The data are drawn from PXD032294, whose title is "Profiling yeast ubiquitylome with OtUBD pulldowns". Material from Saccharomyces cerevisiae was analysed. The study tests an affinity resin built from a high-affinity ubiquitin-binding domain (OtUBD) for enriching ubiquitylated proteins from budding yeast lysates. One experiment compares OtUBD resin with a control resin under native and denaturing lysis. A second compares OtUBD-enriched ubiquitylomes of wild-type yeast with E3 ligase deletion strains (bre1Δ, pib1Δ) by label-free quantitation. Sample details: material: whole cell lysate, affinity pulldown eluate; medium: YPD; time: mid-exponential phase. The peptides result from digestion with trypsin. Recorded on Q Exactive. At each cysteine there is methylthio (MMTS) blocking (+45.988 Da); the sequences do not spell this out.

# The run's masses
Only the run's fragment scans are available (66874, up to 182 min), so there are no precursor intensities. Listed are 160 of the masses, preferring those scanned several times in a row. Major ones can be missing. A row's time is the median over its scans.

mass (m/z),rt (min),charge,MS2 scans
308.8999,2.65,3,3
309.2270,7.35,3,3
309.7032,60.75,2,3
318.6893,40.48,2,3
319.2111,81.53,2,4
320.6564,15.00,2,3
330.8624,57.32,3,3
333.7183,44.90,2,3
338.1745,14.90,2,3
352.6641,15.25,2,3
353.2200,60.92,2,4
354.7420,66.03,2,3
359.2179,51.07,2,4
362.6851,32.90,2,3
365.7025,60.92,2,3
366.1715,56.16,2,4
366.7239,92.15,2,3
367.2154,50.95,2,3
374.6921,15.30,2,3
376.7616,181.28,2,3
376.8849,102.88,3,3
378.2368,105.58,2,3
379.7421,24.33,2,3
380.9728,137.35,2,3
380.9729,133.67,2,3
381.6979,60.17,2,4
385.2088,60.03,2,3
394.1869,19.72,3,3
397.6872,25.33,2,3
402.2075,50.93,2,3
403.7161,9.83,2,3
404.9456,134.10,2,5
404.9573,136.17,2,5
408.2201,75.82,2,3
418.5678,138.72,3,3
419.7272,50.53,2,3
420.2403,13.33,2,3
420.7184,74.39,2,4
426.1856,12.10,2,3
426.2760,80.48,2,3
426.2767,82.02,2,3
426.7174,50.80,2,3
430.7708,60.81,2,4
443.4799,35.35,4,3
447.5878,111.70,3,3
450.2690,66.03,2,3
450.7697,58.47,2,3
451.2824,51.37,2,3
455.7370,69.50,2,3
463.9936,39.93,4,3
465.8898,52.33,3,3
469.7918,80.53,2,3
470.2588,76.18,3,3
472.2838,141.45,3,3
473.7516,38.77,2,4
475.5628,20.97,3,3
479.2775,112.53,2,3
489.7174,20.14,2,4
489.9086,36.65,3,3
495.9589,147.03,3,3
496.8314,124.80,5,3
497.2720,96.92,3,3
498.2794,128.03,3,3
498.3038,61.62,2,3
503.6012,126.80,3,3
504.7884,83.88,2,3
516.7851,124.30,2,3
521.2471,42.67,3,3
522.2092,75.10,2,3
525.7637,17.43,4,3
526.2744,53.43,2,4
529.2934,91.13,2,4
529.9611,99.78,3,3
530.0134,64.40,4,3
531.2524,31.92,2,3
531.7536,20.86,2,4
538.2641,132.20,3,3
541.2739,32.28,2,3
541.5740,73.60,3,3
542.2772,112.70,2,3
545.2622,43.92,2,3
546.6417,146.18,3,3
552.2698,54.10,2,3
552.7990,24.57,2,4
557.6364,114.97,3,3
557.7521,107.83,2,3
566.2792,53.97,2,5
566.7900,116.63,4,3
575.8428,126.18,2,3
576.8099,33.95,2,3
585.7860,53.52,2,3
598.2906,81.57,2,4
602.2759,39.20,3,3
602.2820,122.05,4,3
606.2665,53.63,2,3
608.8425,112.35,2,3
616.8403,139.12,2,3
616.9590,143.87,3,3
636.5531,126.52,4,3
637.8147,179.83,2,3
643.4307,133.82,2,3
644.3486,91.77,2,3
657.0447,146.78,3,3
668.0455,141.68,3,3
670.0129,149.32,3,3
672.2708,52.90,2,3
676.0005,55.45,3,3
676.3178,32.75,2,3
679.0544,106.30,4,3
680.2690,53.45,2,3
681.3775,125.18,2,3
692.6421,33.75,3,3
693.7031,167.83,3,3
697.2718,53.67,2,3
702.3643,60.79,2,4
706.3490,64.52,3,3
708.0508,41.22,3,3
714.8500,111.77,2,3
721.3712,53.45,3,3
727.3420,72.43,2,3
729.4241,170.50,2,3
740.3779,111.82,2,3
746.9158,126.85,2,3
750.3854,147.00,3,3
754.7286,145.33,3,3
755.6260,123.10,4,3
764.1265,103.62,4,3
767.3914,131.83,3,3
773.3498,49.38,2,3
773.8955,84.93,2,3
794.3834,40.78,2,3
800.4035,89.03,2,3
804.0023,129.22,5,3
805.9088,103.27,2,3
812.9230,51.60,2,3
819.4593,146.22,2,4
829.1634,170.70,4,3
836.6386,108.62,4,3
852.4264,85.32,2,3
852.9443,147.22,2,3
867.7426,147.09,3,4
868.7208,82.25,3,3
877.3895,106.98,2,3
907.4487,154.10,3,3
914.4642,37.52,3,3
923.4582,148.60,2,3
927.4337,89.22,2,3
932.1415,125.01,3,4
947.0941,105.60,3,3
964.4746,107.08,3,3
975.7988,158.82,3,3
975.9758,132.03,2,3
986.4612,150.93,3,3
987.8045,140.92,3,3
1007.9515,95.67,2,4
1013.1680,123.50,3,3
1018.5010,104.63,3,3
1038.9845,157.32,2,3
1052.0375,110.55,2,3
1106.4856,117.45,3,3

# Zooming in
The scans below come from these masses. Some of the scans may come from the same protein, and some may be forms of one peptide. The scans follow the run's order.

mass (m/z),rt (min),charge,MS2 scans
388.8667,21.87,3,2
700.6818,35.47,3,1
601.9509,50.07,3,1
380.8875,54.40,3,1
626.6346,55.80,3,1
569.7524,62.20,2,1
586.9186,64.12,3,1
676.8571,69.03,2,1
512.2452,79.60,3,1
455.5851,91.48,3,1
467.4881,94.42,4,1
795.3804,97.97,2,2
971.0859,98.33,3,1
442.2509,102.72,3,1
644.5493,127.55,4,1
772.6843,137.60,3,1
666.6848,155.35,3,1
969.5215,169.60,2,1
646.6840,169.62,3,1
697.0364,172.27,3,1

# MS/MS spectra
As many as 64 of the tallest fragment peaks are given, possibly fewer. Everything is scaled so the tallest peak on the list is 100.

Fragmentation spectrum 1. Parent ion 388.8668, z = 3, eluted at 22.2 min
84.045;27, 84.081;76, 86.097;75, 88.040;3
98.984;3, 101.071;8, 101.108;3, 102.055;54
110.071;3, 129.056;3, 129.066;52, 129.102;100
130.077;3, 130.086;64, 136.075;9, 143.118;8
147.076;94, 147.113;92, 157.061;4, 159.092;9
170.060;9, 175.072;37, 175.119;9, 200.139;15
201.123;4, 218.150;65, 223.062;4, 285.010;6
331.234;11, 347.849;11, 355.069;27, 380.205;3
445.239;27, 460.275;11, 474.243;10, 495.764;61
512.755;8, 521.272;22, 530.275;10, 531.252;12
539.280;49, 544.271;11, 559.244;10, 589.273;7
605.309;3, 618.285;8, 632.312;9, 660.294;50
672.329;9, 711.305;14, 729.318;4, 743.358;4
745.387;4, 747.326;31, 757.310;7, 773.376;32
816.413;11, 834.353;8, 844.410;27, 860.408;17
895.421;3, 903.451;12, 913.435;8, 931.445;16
Assigned peaks:
129.102 y1-H2O
147.076 a2
147.113 y1
84.081 immonium K-NH3
86.097 immonium L/I
218.150 y2
130.086 y1-NH3
495.764 y9++
102.055 immonium E
539.280 y10++
175.072 b2
84.045 immonium E-H2O
445.239 y8++
200.139 y2-H2O
460.275 y4
331.234 y3
530.275 y10-H2O++
834.353 b8
201.123 y2-NH3
157.061 b2-H2O
101.108 immonium K
88.040 immonium D
Sequence: SSTTRGDEIAK [99%]

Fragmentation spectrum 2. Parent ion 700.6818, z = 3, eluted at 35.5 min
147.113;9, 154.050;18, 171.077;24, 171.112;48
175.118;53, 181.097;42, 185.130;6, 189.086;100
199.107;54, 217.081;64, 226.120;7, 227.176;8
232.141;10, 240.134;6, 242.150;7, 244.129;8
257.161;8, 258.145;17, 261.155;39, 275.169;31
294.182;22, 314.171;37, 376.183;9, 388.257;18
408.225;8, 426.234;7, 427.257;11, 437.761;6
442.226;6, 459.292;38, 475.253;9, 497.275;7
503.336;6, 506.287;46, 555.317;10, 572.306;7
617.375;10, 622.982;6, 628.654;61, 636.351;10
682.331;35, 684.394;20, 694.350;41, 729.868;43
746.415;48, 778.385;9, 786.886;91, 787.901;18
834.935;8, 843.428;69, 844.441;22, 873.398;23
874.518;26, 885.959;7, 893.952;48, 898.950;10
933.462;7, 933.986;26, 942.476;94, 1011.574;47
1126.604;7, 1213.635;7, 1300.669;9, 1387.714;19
Assigned peaks:
189.086 a2
942.476 y17++
786.886 y14++
843.428 y15++
217.081 b2
628.654 y17+++
199.107 internal-PT
175.118 y1
893.952 y16++
746.415 y6
171.112 internal-PT-CO
1011.574 y8
506.287 y8++
729.868 y13++
181.097 internal-PT-H2O
694.350 y12++
933.986 y17-NH3++
874.518 y7
1387.714 y12
258.145 internal-KE
617.375 y5
1300.669 y11
778.385 y14-NH3++
834.935 y15-NH3++
497.275 y8-H2O++
1126.604 y9
426.234 internal-PTLN
1213.635 y10
933.462 y17-H2O++
240.134 internal-KE-H2O
437.761 y7++
503.336 y4
Sequence: SEPTLNASSSDHKENSLKR [99%]

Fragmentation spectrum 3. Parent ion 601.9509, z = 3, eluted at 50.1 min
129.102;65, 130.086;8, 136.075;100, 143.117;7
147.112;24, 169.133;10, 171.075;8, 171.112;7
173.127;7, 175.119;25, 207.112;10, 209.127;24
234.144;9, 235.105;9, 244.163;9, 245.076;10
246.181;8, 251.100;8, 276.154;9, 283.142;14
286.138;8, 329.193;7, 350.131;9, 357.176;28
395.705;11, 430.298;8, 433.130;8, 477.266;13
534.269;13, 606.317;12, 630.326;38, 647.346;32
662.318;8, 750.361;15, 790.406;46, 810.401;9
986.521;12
Assigned peaks:
136.075 immonium Y
129.102 y1-H2O
630.326 b5-NH3
647.346 b5
147.112 y1
750.361 y8
477.266 y5
534.269 b4
606.317 y6
245.076 internal-ED
810.401 b6
234.144 y2
130.086 y1-NH3
Sequence: KQNYIYEDGSEGSVSK [99%]

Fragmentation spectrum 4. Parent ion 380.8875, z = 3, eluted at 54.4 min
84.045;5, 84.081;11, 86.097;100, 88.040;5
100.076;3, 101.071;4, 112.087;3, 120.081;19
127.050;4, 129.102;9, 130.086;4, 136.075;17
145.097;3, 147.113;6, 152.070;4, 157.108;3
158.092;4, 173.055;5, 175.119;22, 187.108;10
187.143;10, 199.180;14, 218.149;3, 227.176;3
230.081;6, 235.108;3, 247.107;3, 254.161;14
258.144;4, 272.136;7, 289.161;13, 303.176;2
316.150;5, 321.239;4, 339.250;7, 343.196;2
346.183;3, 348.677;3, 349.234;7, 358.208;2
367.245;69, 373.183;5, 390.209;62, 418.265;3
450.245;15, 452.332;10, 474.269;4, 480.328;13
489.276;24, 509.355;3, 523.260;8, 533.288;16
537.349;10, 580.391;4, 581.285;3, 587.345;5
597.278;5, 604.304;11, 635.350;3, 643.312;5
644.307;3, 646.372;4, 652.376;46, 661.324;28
Assigned peaks:
86.097 immonium L/I
367.245 b3
390.209 y3
652.376 b6
661.324 y6
489.276 y4
175.119 y1
199.180 internal-LI-CO
254.161 b2
289.161 y2
480.328 b4
604.304 y5
452.332 a4
537.349 b5
339.250 a3
272.136 y2-NH3
349.234 b3-H2O
643.312 y6-H2O
373.183 y3-NH3
88.040 immonium D
173.055 internal-GD
316.150 internal-DVT
158.092 y1-NH3
635.350 b6-NH3
157.108 y1-H2O
509.355 a5
112.087 immonium R-NH3
227.176 internal-LI
Sequence: RPLIGDVTNR [99%]

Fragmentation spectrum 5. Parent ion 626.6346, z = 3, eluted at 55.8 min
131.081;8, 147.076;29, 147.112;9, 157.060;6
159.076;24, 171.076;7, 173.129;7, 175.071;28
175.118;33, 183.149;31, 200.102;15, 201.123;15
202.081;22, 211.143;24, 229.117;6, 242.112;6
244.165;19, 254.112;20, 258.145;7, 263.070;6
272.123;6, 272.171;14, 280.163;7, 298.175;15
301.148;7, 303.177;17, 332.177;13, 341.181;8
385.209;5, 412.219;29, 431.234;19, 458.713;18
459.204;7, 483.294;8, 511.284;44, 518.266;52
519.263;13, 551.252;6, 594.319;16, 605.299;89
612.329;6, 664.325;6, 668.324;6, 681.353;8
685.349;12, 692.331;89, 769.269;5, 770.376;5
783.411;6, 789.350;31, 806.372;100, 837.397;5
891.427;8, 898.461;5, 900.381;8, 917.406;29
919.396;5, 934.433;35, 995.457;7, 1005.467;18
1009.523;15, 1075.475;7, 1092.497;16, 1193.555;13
Assigned peaks:
806.372 y7
605.299 y5
692.331 y6
518.266 y4
511.284 internal-PLSNV
934.433 y8
175.118 y1
789.350 y7-NH3
183.149 internal-PL-CO
147.076 a2
917.406 y8-NH3
412.219 internal-PLSN
175.071 b2
159.076 internal-SA
211.143 internal-PL
202.081 internal-SN
254.112 b3-H2O
431.234 y3
1005.467 y9
458.713 y8-H2O++
303.177 y2
1092.497 y10
200.102 internal-AQ
298.175 internal-SPL
201.123 internal-LS
1193.555 y11
685.349 b7
131.081 internal-SA-CO
1075.475 y10-NH3
280.163 internal-SPL-H2O
301.148 internal-SNV
459.204 y8-NH3++
173.129 internal-LS-CO
272.123 b3
612.329 internal-PLSNVT
668.324 b7-NH3
157.060 b2-H2O
385.209 b4
Sequence: SSPLSNVTSAQNSSSQQR [99%]

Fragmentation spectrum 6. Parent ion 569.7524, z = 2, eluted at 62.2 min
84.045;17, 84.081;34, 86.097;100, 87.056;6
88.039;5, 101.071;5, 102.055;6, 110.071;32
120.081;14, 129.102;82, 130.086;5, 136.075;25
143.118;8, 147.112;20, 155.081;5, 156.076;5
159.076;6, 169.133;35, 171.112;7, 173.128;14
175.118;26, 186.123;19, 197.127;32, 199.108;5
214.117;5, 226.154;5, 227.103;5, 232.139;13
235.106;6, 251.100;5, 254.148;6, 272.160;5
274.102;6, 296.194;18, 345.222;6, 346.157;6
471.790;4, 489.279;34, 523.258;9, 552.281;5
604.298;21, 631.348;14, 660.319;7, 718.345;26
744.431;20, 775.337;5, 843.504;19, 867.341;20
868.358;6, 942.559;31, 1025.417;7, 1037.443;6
Assigned peaks:
86.097 immonium L/I
489.279 y5
175.118 y1
718.345 y7
604.298 y6
867.341 y8
232.139 y2
143.118 a2
171.112 b2
1025.417 y10
254.148 b3-H2O
87.056 immonium N
345.222 y3
88.039 immonium D
272.160 b3
Sequence: LGTCNDGSLGR [99%]

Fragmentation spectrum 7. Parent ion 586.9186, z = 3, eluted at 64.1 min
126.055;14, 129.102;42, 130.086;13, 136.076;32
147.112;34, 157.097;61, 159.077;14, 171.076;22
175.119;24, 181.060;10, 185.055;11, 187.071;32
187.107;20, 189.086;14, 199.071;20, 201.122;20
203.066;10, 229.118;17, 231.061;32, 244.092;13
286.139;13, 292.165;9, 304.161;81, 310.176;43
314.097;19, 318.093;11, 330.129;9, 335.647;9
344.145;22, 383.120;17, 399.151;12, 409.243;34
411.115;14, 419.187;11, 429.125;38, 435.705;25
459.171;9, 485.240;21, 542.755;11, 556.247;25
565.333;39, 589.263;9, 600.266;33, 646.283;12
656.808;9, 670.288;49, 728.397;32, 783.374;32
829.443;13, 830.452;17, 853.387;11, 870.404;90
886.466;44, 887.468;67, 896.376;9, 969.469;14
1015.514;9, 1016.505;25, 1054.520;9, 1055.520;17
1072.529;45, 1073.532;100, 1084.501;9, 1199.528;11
Assigned peaks:
870.404 y7
304.161 y2
670.288 y5
429.125 b4-H2O
600.266 y10++
783.374 y6
435.705 y7++
556.247 y4
175.119 y1
344.145 internal-DDL
485.240 y8++
199.071 b2-H2O
314.097 b3-H2O
189.086 a2
969.469 y8
318.093 internal-SDD
1199.528 y10
419.187 y3
542.755 y9++
335.647 y5++
459.171 internal-DDLD
1084.501 y9
330.129 internal-DDV
656.808 y11++
Sequence: ESDDLDDVSLNHDER [99%]

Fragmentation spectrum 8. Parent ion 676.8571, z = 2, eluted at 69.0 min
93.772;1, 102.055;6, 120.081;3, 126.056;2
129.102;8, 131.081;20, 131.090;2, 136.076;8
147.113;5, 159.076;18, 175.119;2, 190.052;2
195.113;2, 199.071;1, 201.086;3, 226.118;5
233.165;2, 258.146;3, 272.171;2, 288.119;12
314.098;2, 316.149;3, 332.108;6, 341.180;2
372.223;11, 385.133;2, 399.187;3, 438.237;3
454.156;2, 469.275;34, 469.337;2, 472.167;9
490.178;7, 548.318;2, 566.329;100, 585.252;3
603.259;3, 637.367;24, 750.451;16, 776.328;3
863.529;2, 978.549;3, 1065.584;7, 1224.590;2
Assigned peaks:
566.329 y5
469.275 y4
637.367 y6
131.081 a2
159.076 b2
750.451 y7
288.119 b3
372.223 y3
472.167 b5-H2O
129.102 y1-H2O
490.178 b5
1065.584 y10
332.108 internal-ESD
102.055 immonium E
226.118 internal-PQ
147.113 y1
603.259 b6
201.086 internal-AE
978.549 y9
585.252 b6-H2O
316.149 internal-SDI
258.146 y2-NH3
863.529 y8
314.098 internal-ESD-H2O
195.113 internal-PP
Sequence: SAESDILAPPPQK [99%]

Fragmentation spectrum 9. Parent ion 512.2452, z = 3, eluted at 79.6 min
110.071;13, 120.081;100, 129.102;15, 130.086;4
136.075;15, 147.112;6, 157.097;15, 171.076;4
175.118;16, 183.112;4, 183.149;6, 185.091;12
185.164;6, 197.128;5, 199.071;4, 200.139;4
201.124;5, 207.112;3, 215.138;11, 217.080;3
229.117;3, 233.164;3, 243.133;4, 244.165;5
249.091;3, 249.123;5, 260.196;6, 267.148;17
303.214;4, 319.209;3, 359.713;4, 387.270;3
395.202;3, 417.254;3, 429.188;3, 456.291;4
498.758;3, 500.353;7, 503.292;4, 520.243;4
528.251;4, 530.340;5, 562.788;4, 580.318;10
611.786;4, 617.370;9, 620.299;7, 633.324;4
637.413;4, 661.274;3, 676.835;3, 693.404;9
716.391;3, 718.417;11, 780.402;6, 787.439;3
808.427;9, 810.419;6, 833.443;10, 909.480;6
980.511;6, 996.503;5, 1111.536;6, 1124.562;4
Assigned peaks:
120.081 immonium F
267.148 a2
175.118 y1
136.075 immonium Y
580.318 y4
693.404 y5
808.427 y6
1111.536 y9
909.480 y7
996.503 y8
201.124 internal-DL-CO
611.786 y10-H2O++
199.071 internal-TD-H2O
303.214 y2
229.117 internal-DL
417.254 y3
217.080 internal-TD
498.758 y8++
Sequence: FFEDSTDLYNKR [99%]

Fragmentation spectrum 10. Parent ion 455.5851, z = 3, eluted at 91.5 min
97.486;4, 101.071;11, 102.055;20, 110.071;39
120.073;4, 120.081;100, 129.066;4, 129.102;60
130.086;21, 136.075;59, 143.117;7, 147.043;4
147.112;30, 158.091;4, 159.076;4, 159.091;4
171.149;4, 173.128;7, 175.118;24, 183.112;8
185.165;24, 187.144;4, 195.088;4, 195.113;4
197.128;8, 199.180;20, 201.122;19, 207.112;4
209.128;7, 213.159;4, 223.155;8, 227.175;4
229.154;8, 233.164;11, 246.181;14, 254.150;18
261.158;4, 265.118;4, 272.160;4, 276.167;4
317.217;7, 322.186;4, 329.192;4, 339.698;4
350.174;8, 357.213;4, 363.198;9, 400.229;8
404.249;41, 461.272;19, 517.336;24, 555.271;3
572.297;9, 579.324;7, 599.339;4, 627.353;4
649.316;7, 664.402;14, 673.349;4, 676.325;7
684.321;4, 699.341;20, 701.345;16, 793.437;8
Assigned peaks:
120.081 immonium F
129.102 y1-H2O
404.249 y4
147.112 y1
517.336 y5
130.086 y1-NH3
102.055 immonium E
254.150 internal-LSA-H2O
701.345 b6
664.402 y6
246.181 y2
101.071 immonium Q
572.297 b5
229.154 y2-NH3
793.437 y7
317.217 y3
272.160 internal-LSA
357.213 b3
684.321 b6-NH3
673.349 a6
555.271 b5-NH3
Sequence: KIDSQEFLSAVK [99%]

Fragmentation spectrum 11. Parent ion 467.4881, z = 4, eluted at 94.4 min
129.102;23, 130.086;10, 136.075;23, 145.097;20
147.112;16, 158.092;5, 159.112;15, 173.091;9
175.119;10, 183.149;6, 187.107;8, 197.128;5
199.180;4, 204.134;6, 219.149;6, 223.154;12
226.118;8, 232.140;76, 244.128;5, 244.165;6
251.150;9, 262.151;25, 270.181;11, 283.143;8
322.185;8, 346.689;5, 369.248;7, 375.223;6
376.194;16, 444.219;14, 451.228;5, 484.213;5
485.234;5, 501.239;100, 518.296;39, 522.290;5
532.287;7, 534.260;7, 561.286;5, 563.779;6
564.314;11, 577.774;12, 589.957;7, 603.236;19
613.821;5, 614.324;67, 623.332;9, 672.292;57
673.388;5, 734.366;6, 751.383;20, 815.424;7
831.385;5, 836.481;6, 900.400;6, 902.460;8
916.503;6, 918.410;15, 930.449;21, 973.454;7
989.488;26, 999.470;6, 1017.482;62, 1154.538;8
Assigned peaks:
501.239 y5
232.140 y2
614.324 y6
1017.482 b9
989.488 a9
751.383 y7
376.194 y7++
159.112 a2
444.219 y4
223.154 internal-HI-CO
175.119 y1
251.150 internal-HI
187.107 b2
589.957 y16+++
999.470 b9-H2O
484.213 y5-NH3
158.092 y1-NH3
Sequence: VSDCVRPITVHIGPDGR [99%]

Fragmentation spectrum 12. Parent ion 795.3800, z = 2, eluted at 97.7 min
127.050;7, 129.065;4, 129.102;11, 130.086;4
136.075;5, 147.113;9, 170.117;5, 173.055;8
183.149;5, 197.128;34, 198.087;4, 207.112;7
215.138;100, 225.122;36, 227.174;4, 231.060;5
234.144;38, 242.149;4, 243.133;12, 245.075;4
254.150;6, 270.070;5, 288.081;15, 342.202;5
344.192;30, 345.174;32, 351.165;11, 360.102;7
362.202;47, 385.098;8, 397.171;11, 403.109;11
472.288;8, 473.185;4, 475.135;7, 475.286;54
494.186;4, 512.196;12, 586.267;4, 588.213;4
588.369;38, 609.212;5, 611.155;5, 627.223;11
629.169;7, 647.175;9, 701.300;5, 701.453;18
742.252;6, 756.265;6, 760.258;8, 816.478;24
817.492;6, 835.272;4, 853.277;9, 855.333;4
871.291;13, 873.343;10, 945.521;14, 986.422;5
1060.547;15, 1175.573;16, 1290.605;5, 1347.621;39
Assigned peaks:
215.138 a2
475.286 y4
362.202 y3
1347.621 y12
234.144 y2
588.369 y5
225.122 b2-H2O
345.174 y3-NH3
344.192 y3-H2O
816.478 y7
701.453 y6
1175.573 y10
1060.547 y9
288.081 internal-GDD
945.521 y8
871.291 b8-H2O
512.196 b5-H2O
243.133 b2
403.109 internal-GDDD
627.223 b6-H2O
397.171 b4-H2O
129.102 y1-H2O
147.113 y1
173.055 internal-GD
360.102 internal-DDE
756.265 b7-H2O
342.202 internal-DLL
1290.605 y11
231.060 internal-DD
245.075 internal-DE
242.149 internal-IQ
130.086 y1-NH3
473.185 internal-DEDL
227.174 internal-LL
Sequence: ELGDDDEDLLIQSK [99%]

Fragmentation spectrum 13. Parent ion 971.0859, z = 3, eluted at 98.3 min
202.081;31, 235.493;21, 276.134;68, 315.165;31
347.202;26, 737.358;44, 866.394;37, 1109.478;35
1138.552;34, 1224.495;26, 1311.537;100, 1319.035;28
Assigned peaks:
1311.537 y11
276.134 b2
737.358 y6
866.394 y7
1109.478 y9
1224.495 y10
347.202 y3
Sequence: FQDEEQTEHLTELSDNEENFEATR [90%]

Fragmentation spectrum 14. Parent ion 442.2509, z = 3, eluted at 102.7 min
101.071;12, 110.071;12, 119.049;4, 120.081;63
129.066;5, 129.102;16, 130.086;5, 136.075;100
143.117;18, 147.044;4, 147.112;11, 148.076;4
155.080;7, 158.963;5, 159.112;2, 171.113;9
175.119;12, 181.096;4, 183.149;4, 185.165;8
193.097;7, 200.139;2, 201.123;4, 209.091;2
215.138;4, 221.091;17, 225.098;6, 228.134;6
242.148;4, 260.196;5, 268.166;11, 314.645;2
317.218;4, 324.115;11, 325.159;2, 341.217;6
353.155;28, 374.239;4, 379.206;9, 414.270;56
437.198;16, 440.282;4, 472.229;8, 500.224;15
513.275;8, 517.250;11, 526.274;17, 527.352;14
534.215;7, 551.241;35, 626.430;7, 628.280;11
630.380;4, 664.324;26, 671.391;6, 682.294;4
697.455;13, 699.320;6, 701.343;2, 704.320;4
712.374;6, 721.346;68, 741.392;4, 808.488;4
Assigned peaks:
120.081 immonium F
414.270 y4
353.155 b4
129.102 y1-H2O
500.224 b5
527.352 y5
697.455 y7
110.071 immonium H
101.071 immonium Q
268.166 internal-LPG
147.112 y1
628.280 b6
472.229 a5
225.098 b2
699.320 b7
130.086 y1-NH3
260.196 y2
808.488 y8-NH3
317.218 y3
682.294 b7-NH3
325.159 a4
314.645 b6++
159.112 y3++
Sequence: HSGAFQAVLPGLK [99%]

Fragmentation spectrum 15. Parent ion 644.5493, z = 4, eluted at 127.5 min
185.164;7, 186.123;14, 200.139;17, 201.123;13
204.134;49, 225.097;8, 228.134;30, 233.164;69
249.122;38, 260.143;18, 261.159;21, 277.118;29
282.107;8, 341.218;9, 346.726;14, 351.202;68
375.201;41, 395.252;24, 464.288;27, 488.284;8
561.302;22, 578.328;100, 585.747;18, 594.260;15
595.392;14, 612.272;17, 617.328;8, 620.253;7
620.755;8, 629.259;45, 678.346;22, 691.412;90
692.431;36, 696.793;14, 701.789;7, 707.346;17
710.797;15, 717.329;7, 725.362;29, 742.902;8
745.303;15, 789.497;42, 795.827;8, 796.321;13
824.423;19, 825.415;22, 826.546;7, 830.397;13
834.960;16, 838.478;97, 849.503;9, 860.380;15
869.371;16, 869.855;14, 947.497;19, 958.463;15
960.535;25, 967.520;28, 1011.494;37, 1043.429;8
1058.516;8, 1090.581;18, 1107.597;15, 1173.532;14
Assigned peaks:
578.328 y5
838.478 y7
691.412 y6
233.164 internal-FI-CO
351.202 y3
204.134 y2
629.259 b11++
375.201 internal-FIN
249.122 internal-EF-CO
228.134 internal-IN
277.118 internal-EF
967.520 y8
464.288 y4
561.302 y5-NH3
261.159 internal-FI
260.143 b2
585.747 b10++
200.139 internal-IN-CO
745.303 b13-H2O++
710.797 b12++
186.123 y2-H2O
796.321 b14-NH3++
341.218 internal-INL
225.097 internal-SH
620.755 b11-NH3++
795.827 b14-H2O++
488.284 internal-FINL
701.789 b12-H2O++
620.253 b11-H2O++
Sequence: MKQEQSHEGDSYSTEFINLFGK [99%]

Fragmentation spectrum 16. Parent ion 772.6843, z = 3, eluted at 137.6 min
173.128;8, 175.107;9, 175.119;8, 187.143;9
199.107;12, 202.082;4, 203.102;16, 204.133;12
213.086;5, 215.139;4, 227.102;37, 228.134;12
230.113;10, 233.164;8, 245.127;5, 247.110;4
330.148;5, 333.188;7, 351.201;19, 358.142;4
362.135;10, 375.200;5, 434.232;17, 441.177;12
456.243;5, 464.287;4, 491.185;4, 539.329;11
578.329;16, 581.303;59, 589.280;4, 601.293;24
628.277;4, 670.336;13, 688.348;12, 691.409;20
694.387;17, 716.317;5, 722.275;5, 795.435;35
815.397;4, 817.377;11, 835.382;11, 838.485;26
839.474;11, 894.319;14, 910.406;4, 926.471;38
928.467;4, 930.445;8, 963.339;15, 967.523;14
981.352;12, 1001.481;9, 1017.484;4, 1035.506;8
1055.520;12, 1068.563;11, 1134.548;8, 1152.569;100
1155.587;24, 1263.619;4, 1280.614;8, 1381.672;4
Compared with scan 15, the neutral mass is about 259.14 Da lighter. The peaks in common include scan 15's y2, y3, y4, y5, y6, y7 and y8.
Assigned peaks:
838.485 y7
1155.587 y10
691.409 y6
351.201 y3
578.329 y5
894.319 b8-NH3
967.523 y8
204.133 y2
981.352 b9-NH3
1068.563 y9
230.113 a2
333.188 y3-H2O
722.275 b6-NH3
375.200 internal-FIN
464.287 y4
491.185 b9-NH3++
Sequence: QEQSHEGDSYSTEFINLFGK [90%]

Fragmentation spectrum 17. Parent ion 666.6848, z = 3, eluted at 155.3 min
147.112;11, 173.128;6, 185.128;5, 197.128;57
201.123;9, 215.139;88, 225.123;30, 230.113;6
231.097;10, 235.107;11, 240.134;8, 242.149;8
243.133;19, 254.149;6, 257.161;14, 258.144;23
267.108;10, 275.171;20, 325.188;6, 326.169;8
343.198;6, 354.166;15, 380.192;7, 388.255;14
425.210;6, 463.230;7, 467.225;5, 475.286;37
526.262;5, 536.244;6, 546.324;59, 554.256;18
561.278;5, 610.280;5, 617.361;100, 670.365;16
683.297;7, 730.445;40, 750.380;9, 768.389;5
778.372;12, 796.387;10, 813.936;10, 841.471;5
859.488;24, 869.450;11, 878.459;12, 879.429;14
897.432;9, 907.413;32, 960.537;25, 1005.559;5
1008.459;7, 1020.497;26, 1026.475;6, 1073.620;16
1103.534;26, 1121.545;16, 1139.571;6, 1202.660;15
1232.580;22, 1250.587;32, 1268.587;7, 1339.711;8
Assigned peaks:
617.361 y6
215.139 a2
546.324 y5
730.445 y7
475.286 y4
1250.587 b11-H2O
907.413 b8-H2O
225.123 b2-H2O
1020.497 b9-H2O
960.537 y9
859.488 y8
258.144 y2-NH3
275.171 y2
243.133 b2
1121.545 b10-H2O
670.365 y12++
1073.620 y10
354.166 b3-H2O
1202.660 y11
388.255 y3
257.161 y2-H2O
878.459 y16++
778.372 b7-H2O
869.450 y16-H2O++
147.112 y1
231.097 internal-TE
267.108 internal-HE
796.387 b7
813.936 y15++
201.123 internal-SI
1339.711 y12
242.149 internal-LQ
380.192 internal-IHE
1268.587 b11
173.128 internal-SI-CO
230.113 internal-AAS
343.198 internal-IAAS
467.225 internal-SIHE
185.128 internal-IA
768.389 a7
561.278 b10-H2O++
841.471 y8-H2O
Sequence: ELESSIHELTEIAASLQK [99%]

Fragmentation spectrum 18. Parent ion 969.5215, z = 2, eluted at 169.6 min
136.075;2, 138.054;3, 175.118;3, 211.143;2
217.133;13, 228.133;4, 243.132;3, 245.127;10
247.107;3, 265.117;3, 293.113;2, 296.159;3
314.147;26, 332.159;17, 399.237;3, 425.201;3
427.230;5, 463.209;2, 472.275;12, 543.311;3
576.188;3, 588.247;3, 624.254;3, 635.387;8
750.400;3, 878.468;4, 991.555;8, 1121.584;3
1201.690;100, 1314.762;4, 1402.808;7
Assigned peaks:
1201.690 y10
314.147 internal-PFS-H2O
332.159 internal-PFS
217.133 internal-PF-CO
245.127 internal-PF
991.555 y8
635.387 y5
1314.762 y11
878.468 y7
624.254 b5
265.117 a2
175.118 y1
750.400 y6
293.113 b2
211.143 internal-IP
136.075 immonium Y
Sequence: EYPFSIPILQDVTFLR [99%]

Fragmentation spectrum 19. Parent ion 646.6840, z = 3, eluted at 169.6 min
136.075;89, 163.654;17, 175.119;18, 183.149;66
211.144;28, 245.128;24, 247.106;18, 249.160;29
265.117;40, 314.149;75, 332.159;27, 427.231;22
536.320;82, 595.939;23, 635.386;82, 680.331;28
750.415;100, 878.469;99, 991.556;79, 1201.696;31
Same neutral mass as scan 18, at another charge and at about the same time. The peaks in common include scan 18's y1, y5, y6, y7, y8 and y10.
Assigned peaks:
750.415 y6
878.469 y7
136.075 immonium Y
635.386 y5
536.320 y4
991.556 y8
314.149 internal-PFS-H2O
183.149 internal-IP-CO
265.117 a2
1201.696 y10
211.144 internal-IP
332.159 internal-PFS
245.128 internal-PF
175.119 y1
Sequence: EYPFSIPILQDVTFLR [90%]

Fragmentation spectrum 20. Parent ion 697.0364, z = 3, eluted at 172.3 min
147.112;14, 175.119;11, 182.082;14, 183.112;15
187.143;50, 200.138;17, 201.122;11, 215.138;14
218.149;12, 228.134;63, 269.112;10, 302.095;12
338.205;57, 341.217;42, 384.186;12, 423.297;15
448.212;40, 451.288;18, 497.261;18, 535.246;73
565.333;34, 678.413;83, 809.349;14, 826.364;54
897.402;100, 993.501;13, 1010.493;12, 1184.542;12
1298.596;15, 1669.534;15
Assigned peaks:
897.402 y8
678.413 b6
535.246 y5
228.134 internal-LN
338.205 b3
826.364 y7
341.217 internal-LLN
448.212 y4
565.333 b5
451.288 b4
200.138 internal-LN-CO
183.112 internal-SI-H2O
1298.596 y12
423.297 a4
809.349 y7-NH3
1184.542 y11
1010.493 y9
175.119 y1
201.122 internal-SI
Sequence: (-17.03)-QLLLNILNSSIAQYSGSER [99%]

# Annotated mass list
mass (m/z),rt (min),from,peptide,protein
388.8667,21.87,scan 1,SSTTRGDEIAK,MET4
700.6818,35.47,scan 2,SEPTLNASSSDHKENSLKR,MET4
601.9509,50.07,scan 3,KQNYIYEDGSEGSVSK,CCH1
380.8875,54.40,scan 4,RPLIGDVTNR,MET4
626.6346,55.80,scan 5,SSPLSNVTSAQNSSSQQR,MET4
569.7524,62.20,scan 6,LGTCNDGSLGR,CCH1
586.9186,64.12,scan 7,ESDDLDDVSLNHDER,GRH1
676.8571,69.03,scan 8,SAESDILAPPPQK,GRH1
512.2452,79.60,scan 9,FFEDSTDLYNKR,CCH1
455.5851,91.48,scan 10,KIDSQEFLSAVK,TRM732
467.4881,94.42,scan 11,VSDCVRPITVHIGPDGR,GRH1
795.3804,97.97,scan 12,ELGDDDEDLLIQSK,MET4
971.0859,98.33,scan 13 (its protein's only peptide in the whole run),FQDEEQTEHLTELSDNEENFEATR,YCG1 (rests on one peptide)
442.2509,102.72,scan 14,HSGAFQAVLPGLK,TRM732
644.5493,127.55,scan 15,MKQEQSHEGDSYSTEFINLFGK,MET4
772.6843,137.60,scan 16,QEQSHEGDSYSTEFINLFGK,MET4
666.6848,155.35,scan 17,ELESSIHELTEIAASLQK,MET4
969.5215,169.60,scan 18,EYPFSIPILQDVTFLR,TRM732
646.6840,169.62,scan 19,EYPFSIPILQDVTFLR,TRM732
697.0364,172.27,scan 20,(-17.03)-QLLLNILNSSIAQYSGSER,TRM732

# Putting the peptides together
- Scans 1, 2, 4, 5, 12, 15, 16 and 17: 8 peptides of Transcriptional activator of sulfur metabolism MET4 (MET4, P32389). These scans cover residues 1-22, 66-75, 306-323, 515-525, 528-546, 588-601 and 613-630 of its 672 residues.
- Scans 3, 6 and 9: 3 peptides of Calcium-channel protein CCH1 (CCH1, P50077). These scans cover residues 617-632, 1186-1197 and 1366-1376 of its 2039 residues.
- Scans 7, 8 and 11: 3 peptides of GRASP65 homolog protein 1 (GRH1, Q04410). These scans cover residues 147-161, 250-266 and 355-367 of its 372 residues.
- Scans 10, 14, 18, 19 and 20: 4 peptides of tRNA (32-2'-O)-methyltransferase regulator TRM732 (TRM732, Q03496). These scans cover residues 86-97, 470-485, 702-714 and 877-895 of its 1420 residues.